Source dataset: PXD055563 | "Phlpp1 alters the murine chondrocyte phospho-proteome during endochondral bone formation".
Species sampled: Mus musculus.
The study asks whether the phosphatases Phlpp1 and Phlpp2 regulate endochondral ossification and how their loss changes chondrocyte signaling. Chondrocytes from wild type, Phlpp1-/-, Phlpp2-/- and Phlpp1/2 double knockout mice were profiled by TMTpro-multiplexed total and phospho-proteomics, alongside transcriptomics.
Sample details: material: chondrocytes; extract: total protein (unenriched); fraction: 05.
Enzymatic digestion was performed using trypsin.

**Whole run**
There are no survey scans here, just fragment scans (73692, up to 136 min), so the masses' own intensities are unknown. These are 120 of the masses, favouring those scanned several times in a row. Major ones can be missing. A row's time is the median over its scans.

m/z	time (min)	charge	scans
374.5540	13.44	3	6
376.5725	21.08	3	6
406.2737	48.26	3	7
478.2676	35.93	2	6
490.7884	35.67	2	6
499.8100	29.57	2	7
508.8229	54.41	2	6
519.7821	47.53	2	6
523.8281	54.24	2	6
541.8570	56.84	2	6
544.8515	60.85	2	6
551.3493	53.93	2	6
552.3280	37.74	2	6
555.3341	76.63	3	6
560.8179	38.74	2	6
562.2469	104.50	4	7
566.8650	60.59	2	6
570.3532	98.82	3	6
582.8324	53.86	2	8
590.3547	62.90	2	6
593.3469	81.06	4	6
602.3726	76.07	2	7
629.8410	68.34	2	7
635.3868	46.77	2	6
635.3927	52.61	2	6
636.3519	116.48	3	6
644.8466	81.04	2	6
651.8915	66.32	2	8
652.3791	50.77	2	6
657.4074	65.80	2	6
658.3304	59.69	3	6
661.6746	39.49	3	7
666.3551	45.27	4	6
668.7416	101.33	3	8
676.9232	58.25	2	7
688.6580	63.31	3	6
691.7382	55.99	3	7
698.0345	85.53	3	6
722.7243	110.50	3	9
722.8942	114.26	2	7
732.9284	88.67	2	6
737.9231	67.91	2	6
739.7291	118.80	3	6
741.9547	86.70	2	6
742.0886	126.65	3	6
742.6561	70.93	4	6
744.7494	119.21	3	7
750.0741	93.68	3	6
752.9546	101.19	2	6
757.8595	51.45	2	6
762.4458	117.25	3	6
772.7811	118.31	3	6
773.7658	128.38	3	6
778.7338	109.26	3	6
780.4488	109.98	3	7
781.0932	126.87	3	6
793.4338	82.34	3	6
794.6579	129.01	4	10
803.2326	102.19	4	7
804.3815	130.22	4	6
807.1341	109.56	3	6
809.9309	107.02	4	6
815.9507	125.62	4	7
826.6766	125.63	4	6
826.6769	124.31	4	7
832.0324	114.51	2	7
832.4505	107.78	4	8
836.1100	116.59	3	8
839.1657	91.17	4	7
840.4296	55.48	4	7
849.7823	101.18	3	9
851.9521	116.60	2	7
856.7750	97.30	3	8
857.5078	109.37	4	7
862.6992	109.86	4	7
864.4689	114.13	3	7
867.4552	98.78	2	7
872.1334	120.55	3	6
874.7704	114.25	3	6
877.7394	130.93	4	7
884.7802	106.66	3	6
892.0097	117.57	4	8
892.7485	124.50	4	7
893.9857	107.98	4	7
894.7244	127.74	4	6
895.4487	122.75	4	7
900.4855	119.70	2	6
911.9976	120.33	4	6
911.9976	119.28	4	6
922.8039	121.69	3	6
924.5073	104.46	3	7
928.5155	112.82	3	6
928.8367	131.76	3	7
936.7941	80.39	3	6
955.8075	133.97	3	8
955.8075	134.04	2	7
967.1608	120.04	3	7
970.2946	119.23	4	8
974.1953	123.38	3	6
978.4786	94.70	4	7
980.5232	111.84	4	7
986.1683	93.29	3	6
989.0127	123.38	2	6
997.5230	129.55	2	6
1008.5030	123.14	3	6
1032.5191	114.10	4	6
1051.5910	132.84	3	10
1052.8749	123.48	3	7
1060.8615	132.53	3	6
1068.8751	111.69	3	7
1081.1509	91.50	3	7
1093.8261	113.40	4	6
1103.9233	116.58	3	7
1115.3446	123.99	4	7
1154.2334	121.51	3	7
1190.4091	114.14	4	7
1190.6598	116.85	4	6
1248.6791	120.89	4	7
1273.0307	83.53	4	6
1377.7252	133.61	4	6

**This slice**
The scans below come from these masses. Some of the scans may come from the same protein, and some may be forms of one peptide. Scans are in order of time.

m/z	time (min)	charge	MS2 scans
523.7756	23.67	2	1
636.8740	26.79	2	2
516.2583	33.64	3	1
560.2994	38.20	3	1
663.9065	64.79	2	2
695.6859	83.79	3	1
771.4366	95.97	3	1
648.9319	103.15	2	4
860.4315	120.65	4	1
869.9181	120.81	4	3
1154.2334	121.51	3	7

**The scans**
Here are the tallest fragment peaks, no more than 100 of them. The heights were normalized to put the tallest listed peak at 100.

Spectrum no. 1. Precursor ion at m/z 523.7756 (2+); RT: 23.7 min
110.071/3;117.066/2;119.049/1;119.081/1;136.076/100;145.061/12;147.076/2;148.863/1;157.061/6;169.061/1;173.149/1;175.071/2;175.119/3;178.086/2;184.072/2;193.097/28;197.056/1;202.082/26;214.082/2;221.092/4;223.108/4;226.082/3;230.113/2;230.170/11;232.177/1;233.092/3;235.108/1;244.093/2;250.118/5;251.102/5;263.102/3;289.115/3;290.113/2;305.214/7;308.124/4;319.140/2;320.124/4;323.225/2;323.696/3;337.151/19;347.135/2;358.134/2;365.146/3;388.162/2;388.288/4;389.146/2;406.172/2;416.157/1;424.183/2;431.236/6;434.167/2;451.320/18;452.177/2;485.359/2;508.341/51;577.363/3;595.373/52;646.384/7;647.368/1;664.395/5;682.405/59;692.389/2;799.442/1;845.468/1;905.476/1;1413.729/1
Assignments: y1 +K[TMTpro] at 451.32; y2 +G at 508.34; y3 +S at 595.37; y4 +S at 682.41; y5 +Y at 845.47; b2 +SG at 145.06; b3 +G at 202.08; b4 +Y at 365.15; b5 +S at 452.18; y3-H2O at 577.36; y4-H2O at 664.40; b3-H2O at 184.07; b4-H2O at 347.14; b5-H2O at 434.17; a2 at 117.07; a4 at 337.15; a5 at 424.18; int. SS-CO at 147.08; int. SS-H2O at 157.06; int. SS at 175.07; int. GY-CO at 193.10; int. GY at 221.09; int. YS-CO at 223.11; int. YS-H2O at 233.09; int. YS at 251.10; int. GYS-H2O at 290.11; int. GYS at 308.12; imm. Y at 136.08; tag ion at 305.21
Candidates: {"SGGYSSGK[TMTpro]": "99%"}
From: Protein disulfide-isomerase A6 (Pdia6, Q922R8)

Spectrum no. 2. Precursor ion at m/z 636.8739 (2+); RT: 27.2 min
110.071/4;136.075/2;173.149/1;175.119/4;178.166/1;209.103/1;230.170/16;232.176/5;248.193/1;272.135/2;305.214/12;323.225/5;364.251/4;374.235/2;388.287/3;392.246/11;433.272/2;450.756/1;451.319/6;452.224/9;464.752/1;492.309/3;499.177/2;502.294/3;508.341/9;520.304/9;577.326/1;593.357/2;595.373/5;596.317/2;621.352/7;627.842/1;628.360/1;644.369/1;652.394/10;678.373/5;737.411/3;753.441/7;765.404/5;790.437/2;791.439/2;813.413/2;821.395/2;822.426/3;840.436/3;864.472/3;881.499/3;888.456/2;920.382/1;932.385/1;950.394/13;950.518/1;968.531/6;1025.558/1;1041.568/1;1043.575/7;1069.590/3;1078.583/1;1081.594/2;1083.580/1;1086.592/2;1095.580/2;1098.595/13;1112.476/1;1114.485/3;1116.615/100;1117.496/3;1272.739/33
Assignments: y1 +K[TMTpro] at 451.32; y2 +G at 508.34; y3 +S at 595.37; y4 +G at 652.39; y5 +T at 753.44; y6 +Q at 881.50; b1 +[TMTpro]-S at 392.25; b2 +Q at 520.30; b3 +T at 621.35; b4 +G at 678.37; b5 +S at 765.40; b6 +G at 822.43; y6-NH3 at 864.47; b2-H2O at 502.29; a1 at 364.25; a2 at 492.31; a3 at 593.36; a5 at 737.41; parent-NH3++ at 628.36; parent at 1272.74; tag ion at 305.21
Candidates: {"[TMTpro]-SQTGSGK[TMTpro]": "99%"}
From: ATP-dependent DNA helicase DDX31 (Ddx31, Q6NZQ2)

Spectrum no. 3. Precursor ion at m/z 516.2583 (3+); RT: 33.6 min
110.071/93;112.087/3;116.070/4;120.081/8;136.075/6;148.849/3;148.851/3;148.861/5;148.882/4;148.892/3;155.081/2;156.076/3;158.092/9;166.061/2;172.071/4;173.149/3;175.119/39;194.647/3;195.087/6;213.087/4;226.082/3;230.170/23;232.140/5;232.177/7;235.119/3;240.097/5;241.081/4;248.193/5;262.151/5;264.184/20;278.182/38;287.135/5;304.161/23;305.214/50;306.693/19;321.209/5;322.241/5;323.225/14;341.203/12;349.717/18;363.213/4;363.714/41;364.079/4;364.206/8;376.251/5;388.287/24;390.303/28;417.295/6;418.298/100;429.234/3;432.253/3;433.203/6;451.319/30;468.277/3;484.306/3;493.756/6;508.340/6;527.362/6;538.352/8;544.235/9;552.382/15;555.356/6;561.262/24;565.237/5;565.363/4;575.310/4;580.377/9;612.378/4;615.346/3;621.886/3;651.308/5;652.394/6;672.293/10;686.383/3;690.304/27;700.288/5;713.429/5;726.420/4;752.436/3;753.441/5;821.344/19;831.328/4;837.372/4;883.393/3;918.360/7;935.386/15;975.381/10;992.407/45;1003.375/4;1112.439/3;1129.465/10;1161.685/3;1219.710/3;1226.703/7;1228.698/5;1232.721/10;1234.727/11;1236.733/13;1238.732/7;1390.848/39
Assignments: y1 +R at 175.12; y2 +E at 304.16; y3 +E at 433.20; y4 +Q at 561.26; y5 +E at 690.30; y6 +M at 821.34; y7 +N at 935.39; y8 +G at 992.41; y9 +H at 1129.47; y9++ at 565.24; b1 +[TMTpro]-L at 418.30; b2 +H at 555.36; b2++ at 278.18; b3 +G at 612.38; b3++ at 306.69; b4 +N at 726.42; b4++ at 363.71; b5++ +M at 429.23; b6++ +E at 493.76; y1-NH3 at 158.09; y2-NH3 at 287.14; y4-NH3 at 544.24; y5-H2O at 672.29; y7-NH3 at 918.36; y8-NH3 at 975.38; y9-NH3 at 1112.44; a1 at 390.30; a2 at 527.36; int. GN at 172.07; int. HG at 195.09; imm. H at 110.07; imm. R-NH3 at 112.09; tag ion at 305.21
Candidates: {"[TMTpro]-LHGNMEQEER": "99%"}
From: ATP-dependent DNA helicase DDX31 (Ddx31, Q6NZQ2)

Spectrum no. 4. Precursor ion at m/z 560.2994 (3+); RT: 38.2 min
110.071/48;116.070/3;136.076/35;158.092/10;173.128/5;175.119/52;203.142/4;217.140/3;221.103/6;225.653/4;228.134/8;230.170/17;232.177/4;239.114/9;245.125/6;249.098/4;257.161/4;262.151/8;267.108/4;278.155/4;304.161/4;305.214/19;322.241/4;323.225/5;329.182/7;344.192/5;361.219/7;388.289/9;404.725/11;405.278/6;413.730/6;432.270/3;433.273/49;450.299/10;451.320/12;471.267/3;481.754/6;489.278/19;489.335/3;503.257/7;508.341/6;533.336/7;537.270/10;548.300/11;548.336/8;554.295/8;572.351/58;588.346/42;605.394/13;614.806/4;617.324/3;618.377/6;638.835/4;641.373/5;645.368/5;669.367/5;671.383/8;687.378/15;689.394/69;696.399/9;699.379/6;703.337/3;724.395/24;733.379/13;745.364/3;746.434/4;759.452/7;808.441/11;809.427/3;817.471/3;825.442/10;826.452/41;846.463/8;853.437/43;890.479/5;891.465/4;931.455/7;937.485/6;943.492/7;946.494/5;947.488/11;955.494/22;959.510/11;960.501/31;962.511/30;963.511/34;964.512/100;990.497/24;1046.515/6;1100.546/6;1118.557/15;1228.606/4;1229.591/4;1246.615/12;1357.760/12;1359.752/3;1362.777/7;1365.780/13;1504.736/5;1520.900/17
Assignments: y1 +R at 175.12; y2 +S at 262.15; y3 +V at 361.22; y4 +Q at 489.28; y5 +V at 588.35; y6 +T at 689.39; y7 +H at 826.45; y7++ at 413.73; y8 +E at 955.49; y9 +Y at 1118.56; y10 +Q at 1246.62; b1 +[TMTpro]-Q at 433.27; b3 +QY at 724.40; b4 +E at 853.44; b5 +H at 990.50; y1-NH3 at 158.09; y2-NH3 at 245.13; y3-NH3 at 344.19; y4-H2O at 471.27; y6-H2O at 671.38; y7-H2O at 808.44; y7-NH3 at 809.43; y7-H2O++ at 404.73; y8-H2O at 937.49; y9-H2O at 1100.55; y10-H2O at 1228.61; y10-NH3 at 1229.59; y10-H2O++ at 614.81; b6-H2O++ at 537.27; a1 at 405.28; a2 at 533.34; a3 at 696.40; a4 at 825.44; parent-H2O+++ at 554.30; int. HT-H2O at 221.10; int. VQ at 228.13; int. HT at 239.11; int. EH-H2O at 249.10; int. EH at 267.11; int. TVQ at 329.18; imm. H at 110.07; imm. Y at 136.08; tag ion at 305.21
Candidates: {"[TMTpro]-QQYEHTVQVSR": "99%"}
From: SEC14-like protein 2 (Sec14l2, Q99J08)
Likely co-fragmented peptide: [TMTpro]-LAEQAER (2+), giving y2 at 304.16; b2 at 489.34; y4 at 503.26; b3 at 618.38; y6 at 703.34; b4 at 746.43; b5 at 817.47

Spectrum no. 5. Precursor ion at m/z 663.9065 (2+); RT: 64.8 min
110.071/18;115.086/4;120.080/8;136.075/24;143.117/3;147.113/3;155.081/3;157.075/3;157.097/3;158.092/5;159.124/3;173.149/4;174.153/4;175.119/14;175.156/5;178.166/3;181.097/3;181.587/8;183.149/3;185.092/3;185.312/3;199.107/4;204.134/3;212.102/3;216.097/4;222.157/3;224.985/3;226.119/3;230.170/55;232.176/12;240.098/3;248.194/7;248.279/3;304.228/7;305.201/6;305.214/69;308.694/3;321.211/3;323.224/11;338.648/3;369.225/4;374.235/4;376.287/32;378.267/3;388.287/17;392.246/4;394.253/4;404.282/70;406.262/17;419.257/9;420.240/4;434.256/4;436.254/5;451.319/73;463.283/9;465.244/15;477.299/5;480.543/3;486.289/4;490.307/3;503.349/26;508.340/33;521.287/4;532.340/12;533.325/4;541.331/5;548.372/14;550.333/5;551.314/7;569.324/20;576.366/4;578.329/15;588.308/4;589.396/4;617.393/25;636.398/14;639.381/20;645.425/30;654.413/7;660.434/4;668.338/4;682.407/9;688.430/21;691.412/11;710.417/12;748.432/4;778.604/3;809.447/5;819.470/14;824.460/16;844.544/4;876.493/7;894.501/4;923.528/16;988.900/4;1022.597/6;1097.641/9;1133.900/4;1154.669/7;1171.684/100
Assignments: y1 +K[TMTpro] at 451.32; y2 +G at 508.34; y3 +M at 639.38; y4 +A at 710.42; y5 +N at 824.46; y6 +V at 923.53; b1 +[TMTpro]-V at 404.28; b2 +V at 503.35; b3 +N at 617.39; b4 +A at 688.43; b5 +M at 819.47; b6 +G at 876.49; a1 at 376.29; a3 at 589.40; a4 at 660.43; tag ion at 305.21
Candidates: {"[TMTpro]-VVNAMGK[TMTpro]": "99%"}
From: LIM and senescent cell antigen-like-containing domain protein 1 (Lims1, Q99JW4)

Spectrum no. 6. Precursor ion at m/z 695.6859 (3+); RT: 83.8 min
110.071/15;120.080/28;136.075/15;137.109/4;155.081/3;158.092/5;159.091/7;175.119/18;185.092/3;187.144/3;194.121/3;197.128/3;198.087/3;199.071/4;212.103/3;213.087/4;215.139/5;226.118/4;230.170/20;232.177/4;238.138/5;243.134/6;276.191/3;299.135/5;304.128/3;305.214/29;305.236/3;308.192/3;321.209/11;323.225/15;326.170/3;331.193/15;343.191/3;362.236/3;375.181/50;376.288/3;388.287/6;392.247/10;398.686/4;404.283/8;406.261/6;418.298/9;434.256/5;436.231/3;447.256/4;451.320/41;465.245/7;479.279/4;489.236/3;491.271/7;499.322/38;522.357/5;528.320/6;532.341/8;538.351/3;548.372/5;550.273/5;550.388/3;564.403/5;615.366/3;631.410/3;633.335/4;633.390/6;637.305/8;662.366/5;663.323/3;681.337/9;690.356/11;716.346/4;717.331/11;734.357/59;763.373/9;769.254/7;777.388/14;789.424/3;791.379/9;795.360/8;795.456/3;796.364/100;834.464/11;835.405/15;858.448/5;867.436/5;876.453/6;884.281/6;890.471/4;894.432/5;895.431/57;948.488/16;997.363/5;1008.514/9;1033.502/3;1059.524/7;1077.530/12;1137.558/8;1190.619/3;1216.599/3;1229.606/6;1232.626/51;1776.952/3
Assignments: y1 +R at 175.12; y3 +FN at 436.23; y4 +N at 550.27; y5 +S at 637.31; y6 +P at 734.36; y7 +T at 835.41; y8 +L at 948.49; y9 +E at 1077.53; y10 +I at 1190.62; b1 +[TMTpro]-S at 392.25; b2 +S at 479.28; b4 +SD at 681.34; b5 +D at 796.36; b6 +V at 895.43; b7 +I at 1008.51; b8 +E at 1137.56; y1-NH3 at 158.09; y6-H2O at 716.35; y6-NH3 at 717.33; y9-H2O at 1059.52; b4-H2O at 663.32; b9-H2O at 1232.63; a6 at 867.44; int. PS at 185.09; int. LT-CO at 187.14; int. LT-H2O at 197.13; int. LT at 215.14; int. IE at 243.13; int. PSN at 299.14; imm. F at 120.08; tag ion at 305.21
Candidates: {"[TMTpro]-SSSDDVIELTPSNFNR": "99%"}
From: Protein disulfide-isomerase A6 (Pdia6, Q922R8)

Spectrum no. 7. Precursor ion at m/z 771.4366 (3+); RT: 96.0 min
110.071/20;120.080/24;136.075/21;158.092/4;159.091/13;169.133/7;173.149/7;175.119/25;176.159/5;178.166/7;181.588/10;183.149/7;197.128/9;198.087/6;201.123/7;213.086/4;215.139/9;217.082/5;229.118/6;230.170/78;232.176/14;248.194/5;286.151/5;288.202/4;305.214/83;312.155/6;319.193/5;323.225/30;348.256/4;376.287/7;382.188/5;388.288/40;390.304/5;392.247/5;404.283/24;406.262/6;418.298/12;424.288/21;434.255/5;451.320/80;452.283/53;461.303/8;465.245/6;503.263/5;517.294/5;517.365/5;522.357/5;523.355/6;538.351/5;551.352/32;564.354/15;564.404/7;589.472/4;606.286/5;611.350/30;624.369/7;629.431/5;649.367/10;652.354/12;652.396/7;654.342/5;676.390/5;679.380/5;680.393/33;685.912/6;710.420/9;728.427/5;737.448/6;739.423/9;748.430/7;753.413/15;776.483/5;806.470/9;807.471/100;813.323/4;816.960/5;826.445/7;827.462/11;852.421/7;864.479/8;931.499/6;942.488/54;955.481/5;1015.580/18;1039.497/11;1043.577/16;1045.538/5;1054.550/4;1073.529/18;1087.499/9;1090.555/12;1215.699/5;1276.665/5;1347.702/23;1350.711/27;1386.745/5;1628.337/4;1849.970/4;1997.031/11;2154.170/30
Assignments: y1 +K[TMTpro] at 451.32; y2 +C[Carbamidomethyl] at 611.35; y3 +V at 710.42; y4 +P at 807.47; y6++ +MK[TMTpro] at 685.91; y8++ +FD at 816.96; b1 +[TMTpro]-F at 452.28; b2 +V at 551.35; b3 +E at 680.39; b4 +F at 827.46; b5 +D at 942.49; b6 +M at 1073.53; b7++ +K[TMTpro] at 753.41; b10++ +PVC[Carbamidomethyl] at 931.50; a1 at 424.29; a2 at 523.36; a3 at 652.40; a6 at 1045.54; int. K[TMTpro]PV at 629.43; int. DMK[TMTpro] at 679.38; int. FDMK[TMTpro] at 826.45; imm. F at 120.08; tag ion at 305.21
Candidates: {"[TMTpro]-FVEFDMK[TMTpro]PVC[Carbamidomethyl]K[TMTpro]": "99%"}
From: LIM and senescent cell antigen-like-containing domain protein 1 (Lims1, Q99JW4) (or a close relative)

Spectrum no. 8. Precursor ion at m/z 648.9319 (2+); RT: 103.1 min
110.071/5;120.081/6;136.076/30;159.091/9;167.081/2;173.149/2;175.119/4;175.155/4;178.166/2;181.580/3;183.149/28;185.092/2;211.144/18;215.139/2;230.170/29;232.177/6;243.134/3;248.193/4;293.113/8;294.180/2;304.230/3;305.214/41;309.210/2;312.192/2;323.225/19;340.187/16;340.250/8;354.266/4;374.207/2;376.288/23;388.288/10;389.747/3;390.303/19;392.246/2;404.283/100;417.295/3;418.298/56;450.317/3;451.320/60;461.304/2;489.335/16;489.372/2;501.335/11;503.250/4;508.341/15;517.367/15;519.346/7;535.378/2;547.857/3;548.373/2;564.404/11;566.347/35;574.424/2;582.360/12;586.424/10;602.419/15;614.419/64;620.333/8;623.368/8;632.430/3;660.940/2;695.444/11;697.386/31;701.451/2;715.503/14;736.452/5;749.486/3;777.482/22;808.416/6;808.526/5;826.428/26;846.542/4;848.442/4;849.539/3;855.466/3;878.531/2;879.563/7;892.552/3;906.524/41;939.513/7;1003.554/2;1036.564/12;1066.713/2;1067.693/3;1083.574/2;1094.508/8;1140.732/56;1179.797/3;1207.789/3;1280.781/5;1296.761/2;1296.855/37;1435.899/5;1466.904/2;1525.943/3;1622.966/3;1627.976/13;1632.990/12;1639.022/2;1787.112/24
Assignments: none
Candidates: not identified
Seems to contain ions of: [TMTpro]-VPIYEPLEMDK[TMTpro] (3+), giving y1 at 451.32; b2 at 501.34; y2 at 566.35; b3 at 614.42; y3 at 697.39; b4 at 777.48; y4 at 826.43; b5 at 906.52; y5 at 939.51; y6 at 1036.56

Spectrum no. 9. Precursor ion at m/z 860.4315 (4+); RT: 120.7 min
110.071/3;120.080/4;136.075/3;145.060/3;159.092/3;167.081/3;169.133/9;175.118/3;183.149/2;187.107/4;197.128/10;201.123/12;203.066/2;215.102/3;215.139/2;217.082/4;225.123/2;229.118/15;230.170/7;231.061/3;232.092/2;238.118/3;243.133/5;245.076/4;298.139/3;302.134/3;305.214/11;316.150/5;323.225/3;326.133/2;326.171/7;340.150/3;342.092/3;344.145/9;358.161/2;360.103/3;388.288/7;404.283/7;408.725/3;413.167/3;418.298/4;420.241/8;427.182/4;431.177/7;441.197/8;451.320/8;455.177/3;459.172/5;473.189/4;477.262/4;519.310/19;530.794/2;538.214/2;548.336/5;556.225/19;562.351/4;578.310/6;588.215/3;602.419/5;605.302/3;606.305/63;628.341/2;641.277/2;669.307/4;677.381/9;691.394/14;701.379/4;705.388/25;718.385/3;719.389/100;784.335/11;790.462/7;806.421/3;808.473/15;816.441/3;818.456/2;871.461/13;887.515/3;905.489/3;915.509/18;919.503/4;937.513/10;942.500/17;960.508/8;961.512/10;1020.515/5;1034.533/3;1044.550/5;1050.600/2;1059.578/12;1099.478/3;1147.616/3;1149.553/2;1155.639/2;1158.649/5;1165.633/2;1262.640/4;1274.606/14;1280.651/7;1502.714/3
Assignments: y4 at 808.47; y5 +E at 937.51; y6 +L at 1050.60; y7 +D at 1165.63; y8 +D at 1280.65; b1 +[TMTpro]-D at 420.24; b2 +G at 477.26; b3 +E at 606.31; b4 +L at 719.39; b5 +P at 816.44; b6 +V at 915.51; b7 +E at 1044.55; b9 +DD at 1274.61; b11 +ID at 1502.71; y2-H2O at 243.13; y3-H2O at 358.16; y4-H2O at 790.46; y5-H2O at 919.50; y7-H2O at 1147.62; y8-H2O at 1262.64; b4-H2O at 701.38; a3 at 578.31; a4 at 691.39; a6 at 887.52; int. DLS-H2O at 298.14; int. SDV at 302.13; int. DLS at 316.15; int. VED-H2O at 326.13; int. PVE at 326.17; int. EDD-H2O at 342.09; int. VED at 344.15; int. EDD at 360.10; int. DLSD at 431.18; int. PVED at 441.20; int. VEDD at 459.17; int. EDDI at 473.19; int. PVEDD at 556.23; int. PVEDDI at 669.31; int. EK[TMTpro]D at 677.38; int. EK[TMTpro]DE at 806.42; tag ion at 305.21
Candidates: {"[TMTpro]-DGELPVEDDIDLSDVELDDLEK[TMTpro]DEL": "99%"}
From: Protein disulfide-isomerase A6 (Pdia6, Q922R8)

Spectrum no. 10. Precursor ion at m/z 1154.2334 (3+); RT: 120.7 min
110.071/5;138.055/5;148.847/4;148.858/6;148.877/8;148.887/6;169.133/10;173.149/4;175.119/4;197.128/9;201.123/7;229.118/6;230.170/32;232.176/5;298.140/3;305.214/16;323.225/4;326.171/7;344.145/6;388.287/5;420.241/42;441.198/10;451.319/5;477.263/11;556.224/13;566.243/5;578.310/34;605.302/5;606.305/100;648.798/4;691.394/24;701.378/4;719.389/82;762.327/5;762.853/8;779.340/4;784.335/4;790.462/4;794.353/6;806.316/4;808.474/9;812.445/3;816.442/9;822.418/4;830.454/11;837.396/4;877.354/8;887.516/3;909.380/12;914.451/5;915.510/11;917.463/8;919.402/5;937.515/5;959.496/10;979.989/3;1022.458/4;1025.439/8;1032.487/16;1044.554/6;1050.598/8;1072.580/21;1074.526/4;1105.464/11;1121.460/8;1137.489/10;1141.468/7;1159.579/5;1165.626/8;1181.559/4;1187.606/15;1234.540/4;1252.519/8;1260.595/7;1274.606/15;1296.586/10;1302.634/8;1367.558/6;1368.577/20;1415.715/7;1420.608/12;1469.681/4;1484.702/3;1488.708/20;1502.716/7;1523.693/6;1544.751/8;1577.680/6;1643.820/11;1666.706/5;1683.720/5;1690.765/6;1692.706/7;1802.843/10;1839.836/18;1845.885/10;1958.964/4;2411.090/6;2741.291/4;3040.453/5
Against scan 9, the neutral mass is about 21.98 Da heavier. Recurring here: that scan's b6, b7, b9, b11, y4, y5, y6 and y7. Shifted by that mass: that scan's y8 to 1302.63.
Assignments: y4 at 808.47; y5 +E at 937.52; y6 +L at 1050.60; y7 +D at 1165.63; y8 +D[Cation:Na] at 1302.63; y9 +L at 1415.72; y10 +E at 1544.75; y11 +V at 1643.82; y11++ at 822.42; y13 +SD at 1845.89; y14 +L at 1958.96; y14++ at 979.99; b1 +[TMTpro]-D at 420.24; b2 +G at 477.26; b3 +E at 606.31; b4 +L at 719.39; b5 +P at 816.44; b6 +V at 915.51; b7 +E at 1044.55; b8 +D at 1159.58; b9 +D at 1274.61; b11 +ID at 1502.72; b19 at 2411.09; y4-H2O at 790.46; y13-H2O++ at 914.45; b4-H2O at 701.38; b11-H2O at 1484.70; a3 at 578.31; a4 at 691.39; a6 at 887.52; int. PV-CO at 169.13; int. PV at 197.13; int. LS at 201.12; int. VE at 229.12; int. PVE at 326.17; int. VED at 344.15; int. PVED at 441.20; int. PVEDD at 556.22; tag ion at 305.21
Candidates: {"[TMTpro]-DGELPVEDDIDLSDVELDDLEK[TMTpro]DEL + a sodium ion in place of a proton (+21.982 Da) (site open)": "90%"}
From: Protein disulfide-isomerase A6 (Pdia6, Q922R8)

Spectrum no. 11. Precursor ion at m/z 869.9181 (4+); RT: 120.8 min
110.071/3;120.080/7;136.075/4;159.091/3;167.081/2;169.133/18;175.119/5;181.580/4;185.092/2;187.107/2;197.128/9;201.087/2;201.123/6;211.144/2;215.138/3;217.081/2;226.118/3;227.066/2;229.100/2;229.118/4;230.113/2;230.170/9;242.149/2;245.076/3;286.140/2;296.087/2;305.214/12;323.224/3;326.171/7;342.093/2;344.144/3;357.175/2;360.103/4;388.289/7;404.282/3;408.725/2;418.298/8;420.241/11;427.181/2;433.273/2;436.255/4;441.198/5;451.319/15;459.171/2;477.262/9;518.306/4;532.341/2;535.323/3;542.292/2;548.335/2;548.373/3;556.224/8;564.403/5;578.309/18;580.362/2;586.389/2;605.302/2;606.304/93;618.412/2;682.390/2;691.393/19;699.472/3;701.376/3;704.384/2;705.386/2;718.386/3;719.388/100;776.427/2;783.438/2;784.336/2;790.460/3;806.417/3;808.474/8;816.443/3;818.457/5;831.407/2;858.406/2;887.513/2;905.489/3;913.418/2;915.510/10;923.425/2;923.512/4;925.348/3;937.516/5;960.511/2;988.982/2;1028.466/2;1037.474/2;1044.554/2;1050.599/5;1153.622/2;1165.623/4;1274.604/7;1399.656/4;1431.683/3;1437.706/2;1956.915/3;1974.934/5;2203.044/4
Against scan 9, this peptide measures about 37.95 Da heavier. The peaks in common include that scan's b5, b6, b7, b9, y4, y5, y6 and y7.
Assignments: y4 at 808.47; y5 +E at 937.52; y6 +L at 1050.60; y7 +D at 1165.62; y9 +LD[Cation:Ca] at 1431.68; y14 at 1974.93; y16 +ID at 2203.04; b1 +[TMTpro]-D at 420.24; b2 +G at 477.26; b3 +E at 606.30; b4 +L at 719.39; b5 +P at 816.44; b6 +V at 915.51; b7 +E at 1044.55; b9 +DD at 1274.60; y4-H2O at 790.46; y14-H2O at 1956.92; b4-H2O at 701.38; a3 at 578.31; a4 at 691.39; a6 at 887.51; int. PV-CO at 169.13; int. PV at 197.13; int. LS at 201.12; int. LP at 211.14; int. ED-CO at 217.08; int. ED-H2O at 227.07; int. VE at 229.12; int. ED at 245.08; int. PVE at 326.17; int. EDD-H2O at 342.09; int. VED at 344.14; int. EDD at 360.10; int. PVED at 441.20; int. VEDD at 459.17; int. K[TMTpro]D at 548.34; int. PVEDD at 556.22; int. EK[TMTpro]DE at 806.42; tag ion at 305.21
Candidates: {"[TMTpro]-DGELPVEDDIDLSDVELDDLEK[TMTpro]DEL with a calcium ion in place of two protons (+37.947 Da) (unlocalised)": "90%"}
From: Protein disulfide-isomerase A6 (Pdia6, Q922R8)

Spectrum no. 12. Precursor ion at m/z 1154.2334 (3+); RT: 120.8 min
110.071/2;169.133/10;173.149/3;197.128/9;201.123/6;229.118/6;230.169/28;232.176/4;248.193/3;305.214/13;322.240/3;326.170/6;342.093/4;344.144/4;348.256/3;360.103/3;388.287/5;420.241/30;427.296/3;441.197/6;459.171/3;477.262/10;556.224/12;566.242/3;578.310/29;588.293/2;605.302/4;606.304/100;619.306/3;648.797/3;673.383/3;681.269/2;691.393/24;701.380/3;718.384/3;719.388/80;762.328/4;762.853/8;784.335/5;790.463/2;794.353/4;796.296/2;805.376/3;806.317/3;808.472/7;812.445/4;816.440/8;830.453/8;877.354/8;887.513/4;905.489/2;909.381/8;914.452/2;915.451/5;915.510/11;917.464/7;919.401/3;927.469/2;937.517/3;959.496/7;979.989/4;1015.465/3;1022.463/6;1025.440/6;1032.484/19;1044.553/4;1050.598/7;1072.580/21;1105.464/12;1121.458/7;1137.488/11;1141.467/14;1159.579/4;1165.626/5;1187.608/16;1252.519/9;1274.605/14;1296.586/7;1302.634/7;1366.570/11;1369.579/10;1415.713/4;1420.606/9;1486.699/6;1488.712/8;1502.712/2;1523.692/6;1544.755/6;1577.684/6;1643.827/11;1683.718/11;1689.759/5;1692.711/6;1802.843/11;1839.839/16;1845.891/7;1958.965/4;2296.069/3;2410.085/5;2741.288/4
Same precursor as scan 10 and at about the same time. Recurring here: scan 10's y7, y8, y9, y10, y11, y13, y14 and y14++.
Assignments: y4 at 808.47; y5 +E at 937.52; y6 +L at 1050.60; y7 +D at 1165.63; y8 +D[Cation:Na] at 1302.63; y9 +L at 1415.71; y10 +E at 1544.76; y11 +V at 1643.83; y13 +SD at 1845.89; y14 +L at 1958.97; y14++ at 979.99; b1 +[TMTpro]-D at 420.24; b2 +G at 477.26; b3 +E at 606.30; b4 +L at 719.39; b5 +P at 816.44; b6 +V at 915.51; b7 +E at 1044.55; b8 +D at 1159.58; b9 +D at 1274.61; b11 +ID at 1502.71; b18 at 2296.07; y4-H2O at 790.46; b3-H2O at 588.29; b4-H2O at 701.38; a3 at 578.31; a4 at 691.39; a6 at 887.51; int. PV-CO at 169.13; int. PV at 197.13; int. LS at 201.12; int. VE at 229.12; int. PVE at 326.17; int. EDD-H2O at 342.09; int. VED at 344.14; int. EDD at 360.10; int. PVED at 441.20; int. VEDD at 459.17; int. PVEDD at 556.22; tag ion at 305.21
Candidates: {"[TMTpro]-DGELPVEDDIDLSDVELDDLEK[TMTpro]DEL plus a sodium ion in place of a proton (+21.982 Da), site not determined": "90%"}
From: Protein disulfide-isomerase A6 (Pdia6, Q922R8)

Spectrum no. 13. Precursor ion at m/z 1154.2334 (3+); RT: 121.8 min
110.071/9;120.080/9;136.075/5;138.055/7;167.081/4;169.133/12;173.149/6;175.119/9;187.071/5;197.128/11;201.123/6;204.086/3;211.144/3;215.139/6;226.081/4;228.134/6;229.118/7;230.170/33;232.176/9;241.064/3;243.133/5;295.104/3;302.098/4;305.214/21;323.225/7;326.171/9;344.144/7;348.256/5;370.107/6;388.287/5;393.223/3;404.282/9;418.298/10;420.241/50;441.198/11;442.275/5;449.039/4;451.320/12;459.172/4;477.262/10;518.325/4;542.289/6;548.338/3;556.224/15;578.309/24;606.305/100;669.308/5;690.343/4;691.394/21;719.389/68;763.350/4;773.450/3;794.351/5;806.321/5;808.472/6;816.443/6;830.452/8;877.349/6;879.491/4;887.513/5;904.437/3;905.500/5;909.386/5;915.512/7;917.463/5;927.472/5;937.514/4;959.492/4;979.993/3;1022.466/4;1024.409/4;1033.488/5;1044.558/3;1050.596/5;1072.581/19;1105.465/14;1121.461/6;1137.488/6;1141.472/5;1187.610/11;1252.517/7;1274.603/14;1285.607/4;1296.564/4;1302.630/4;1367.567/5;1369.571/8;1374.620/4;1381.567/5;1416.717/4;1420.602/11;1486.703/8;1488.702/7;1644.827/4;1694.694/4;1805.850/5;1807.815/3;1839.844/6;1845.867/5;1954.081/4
Same precursor as scan 10. A modification may sit on another residue here, which would move the fragments between the two sites. The peaks in common include scan 10's b4, b5, b6, b7, b9, y8, y13 and y14++.
Assignments: y4 at 830.45; y5 +E at 959.49; y6 +L at 1072.58; y7 +D at 1187.61; y8 +D at 1302.63; y13 at 1845.87; y14++ +L at 979.99; b1 +[TMTpro]-D at 420.24; b2 +G at 477.26; b3 +E at 606.31; b4 +L at 719.39; b5 +P at 816.44; b6 +V at 915.51; b7 +E at 1044.56; b9 +DD at 1274.60; y2-H2O at 243.13; y8-NH3 at 1285.61; a3 at 578.31; a4 at 691.39; a6 at 887.51; int. PVE at 326.17; int. VED at 344.14; int. PVED at 441.20; int. VEDD at 459.17; int. PVEDD at 556.22; int. PVEDDI at 669.31; tag ion at 305.21
Candidates: {"[TMTpro]-DGELPVEDDIDLSDVELDDLEK[TMTpro]DEL with a sodium ion in place of a proton (+21.982 Da) (unlocalised)": "90%"}
From: Protein disulfide-isomerase A6 (Pdia6, Q922R8)

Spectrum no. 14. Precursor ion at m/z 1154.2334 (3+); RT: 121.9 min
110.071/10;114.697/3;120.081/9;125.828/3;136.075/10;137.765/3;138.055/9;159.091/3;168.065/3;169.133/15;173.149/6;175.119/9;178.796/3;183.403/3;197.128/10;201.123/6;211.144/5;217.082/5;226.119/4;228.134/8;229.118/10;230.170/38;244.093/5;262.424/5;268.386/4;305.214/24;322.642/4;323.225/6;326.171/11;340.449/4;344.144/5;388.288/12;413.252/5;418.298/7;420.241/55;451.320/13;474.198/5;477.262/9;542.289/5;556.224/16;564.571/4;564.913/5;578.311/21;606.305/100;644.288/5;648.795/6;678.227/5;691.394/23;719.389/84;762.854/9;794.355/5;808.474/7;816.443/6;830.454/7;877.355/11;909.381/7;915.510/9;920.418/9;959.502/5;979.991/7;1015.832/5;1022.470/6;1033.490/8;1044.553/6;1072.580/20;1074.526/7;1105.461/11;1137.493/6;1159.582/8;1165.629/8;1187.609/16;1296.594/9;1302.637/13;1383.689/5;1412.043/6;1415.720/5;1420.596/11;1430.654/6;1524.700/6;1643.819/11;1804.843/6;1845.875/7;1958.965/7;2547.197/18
The same precursor as scan 10. A modification may sit on another residue here, which would move the fragments between the two sites. The peaks in common include scan 10's b7, b8, y8, y9, y11, y13, y14 and y14++.
Assignments: y4 at 830.45; y5 +E at 959.50; y6 +L at 1072.58; y7 +D at 1187.61; y8 +D at 1302.64; y9 +L at 1415.72; y11 +VE at 1643.82; y13 +SD at 1845.88; y14 +L at 1958.97; y14++ at 979.99; b1 +[TMTpro]-D at 420.24; b2 +G at 477.26; b3 +E at 606.31; b4 +L at 719.39; b5 +P at 816.44; b6 +V at 915.51; b7 +E at 1044.55; b8 +D at 1159.58; a3 at 578.31; a4 at 691.39; int. PV-CO at 169.13; int. PV at 197.13; int. LS at 201.12; int. LP at 211.14; int. VE at 229.12; int. PVE at 326.17; int. VED at 344.14; int. PVEDD at 556.22; tag ion at 305.21
Candidates: {"[TMTpro]-DGELPVEDDIDLSDVELDDLEK[TMTpro]DEL and a sodium ion in place of a proton (+21.982 Da), position not fixed by the fragments": "90%"}
From: Protein disulfide-isomerase A6 (Pdia6, Q922R8)

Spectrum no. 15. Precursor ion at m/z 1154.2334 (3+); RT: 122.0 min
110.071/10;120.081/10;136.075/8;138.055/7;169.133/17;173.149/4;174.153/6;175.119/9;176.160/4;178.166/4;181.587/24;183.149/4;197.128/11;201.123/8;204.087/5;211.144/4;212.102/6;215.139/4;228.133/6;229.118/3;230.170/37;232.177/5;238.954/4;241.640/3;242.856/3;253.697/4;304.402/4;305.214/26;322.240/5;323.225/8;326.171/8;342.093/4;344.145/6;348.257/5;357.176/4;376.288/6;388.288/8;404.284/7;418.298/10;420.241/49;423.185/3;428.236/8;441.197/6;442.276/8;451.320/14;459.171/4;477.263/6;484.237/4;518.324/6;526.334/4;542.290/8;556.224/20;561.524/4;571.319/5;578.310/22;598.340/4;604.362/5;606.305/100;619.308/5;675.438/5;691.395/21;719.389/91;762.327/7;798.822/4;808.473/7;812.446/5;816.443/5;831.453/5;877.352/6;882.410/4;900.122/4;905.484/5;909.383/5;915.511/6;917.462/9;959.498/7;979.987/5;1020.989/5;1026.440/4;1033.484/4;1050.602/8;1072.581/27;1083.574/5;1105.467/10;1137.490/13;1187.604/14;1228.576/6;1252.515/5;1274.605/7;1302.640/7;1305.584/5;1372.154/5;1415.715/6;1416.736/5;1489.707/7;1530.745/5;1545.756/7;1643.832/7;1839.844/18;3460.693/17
The same precursor as scan 10. A modification may sit on another residue here, which would move the fragments between the two sites. Shared peaks include that scan's b5, b6, b9, y4, y8, y9, y11 and y14++.
Assignments: y4 at 808.47; y5 +E[Cation:Na] at 959.50; y6 +L at 1072.58; y7 +D at 1187.60; y8 +D at 1302.64; y9 +L at 1415.72; y11 +VE at 1643.83; y14++ +LSD at 979.99; b1 +[TMTpro]-D at 420.24; b2 +G at 477.26; b3 +E at 606.31; b4 +L at 719.39; b5 +P at 816.44; b6 +V at 915.51; b9 +EDD at 1274.61; a3 at 578.31; a4 at 691.40; parent at 3460.69; int. PVE at 326.17; int. VED at 344.15; int. PVED at 441.20; int. VEDD at 459.17; int. PVEDD at 556.22; int. DLE[Cation:Na]K[TMTpro] at 812.45; tag ion at 305.21
Candidates: {"[TMTpro]-DGELPVEDDIDLSDVELDDLEK[TMTpro]DEL + a sodium ion in place of a proton (+21.982 Da) (site open)": "90%"}
From: Protein disulfide-isomerase A6 (Pdia6, Q922R8)

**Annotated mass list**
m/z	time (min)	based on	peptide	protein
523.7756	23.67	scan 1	SGGYSSGK[TMTpro]	Pdia6
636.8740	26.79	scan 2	[TMTpro]-SQTGSGK[TMTpro]	Ddx31
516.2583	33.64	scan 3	[TMTpro]-LHGNMEQEER	Ddx31
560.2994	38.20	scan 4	[TMTpro]-QQYEHTVQVSR	Sec14l2
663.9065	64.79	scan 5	[TMTpro]-VVNAMGK[TMTpro]	Lims1
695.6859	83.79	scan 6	[TMTpro]-SSSDDVIELTPSNFNR	Pdia6
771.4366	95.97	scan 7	[TMTpro]-FVEFDMK[TMTpro]PVC[Carbamidomethyl]K[TMTpro]	Lims1 (or a close relative)
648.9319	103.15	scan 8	unassigned	-
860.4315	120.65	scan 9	[TMTpro]-DGELPVEDDIDLSDVELDDLEK[TMTpro]DEL	Pdia6
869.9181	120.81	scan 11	[TMTpro]-DGELPVEDDIDLSDVELDDLEK[TMTpro]DEL and a calcium ion in place of two protons (+37.947 Da), position not fixed by the fragments	Pdia6
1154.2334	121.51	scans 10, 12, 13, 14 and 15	[TMTpro]-DGELPVEDDIDLSDVELDDLEK[TMTpro]DEL with a sodium ion in place of a proton (+21.982 Da) (unlocalised)	Pdia6

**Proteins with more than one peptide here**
- Scans 1, 6, 9, 10, 11, 12, 13, 14 and 15: 3 peptides of Protein disulfide-isomerase A6 (Pdia6, Q922R8). These scans cover residues 22-37, 143-150 and 416-440 of its 440 residues.
- Scans 2 and 3: 2 peptides of ATP-dependent DNA helicase DDX31 (Ddx31, Q6NZQ2). These scans cover residues 148-154 and 422-431 of its 687 residues.
- Scans 5 and 7: 2 peptides of LIM and senescent cell antigen-like-containing domain protein 1 (Lims1, Q99JW4). These scans cover residues 204-210 and 291-301 of its 325 residues. 1 of the peptides could also come from a close relative.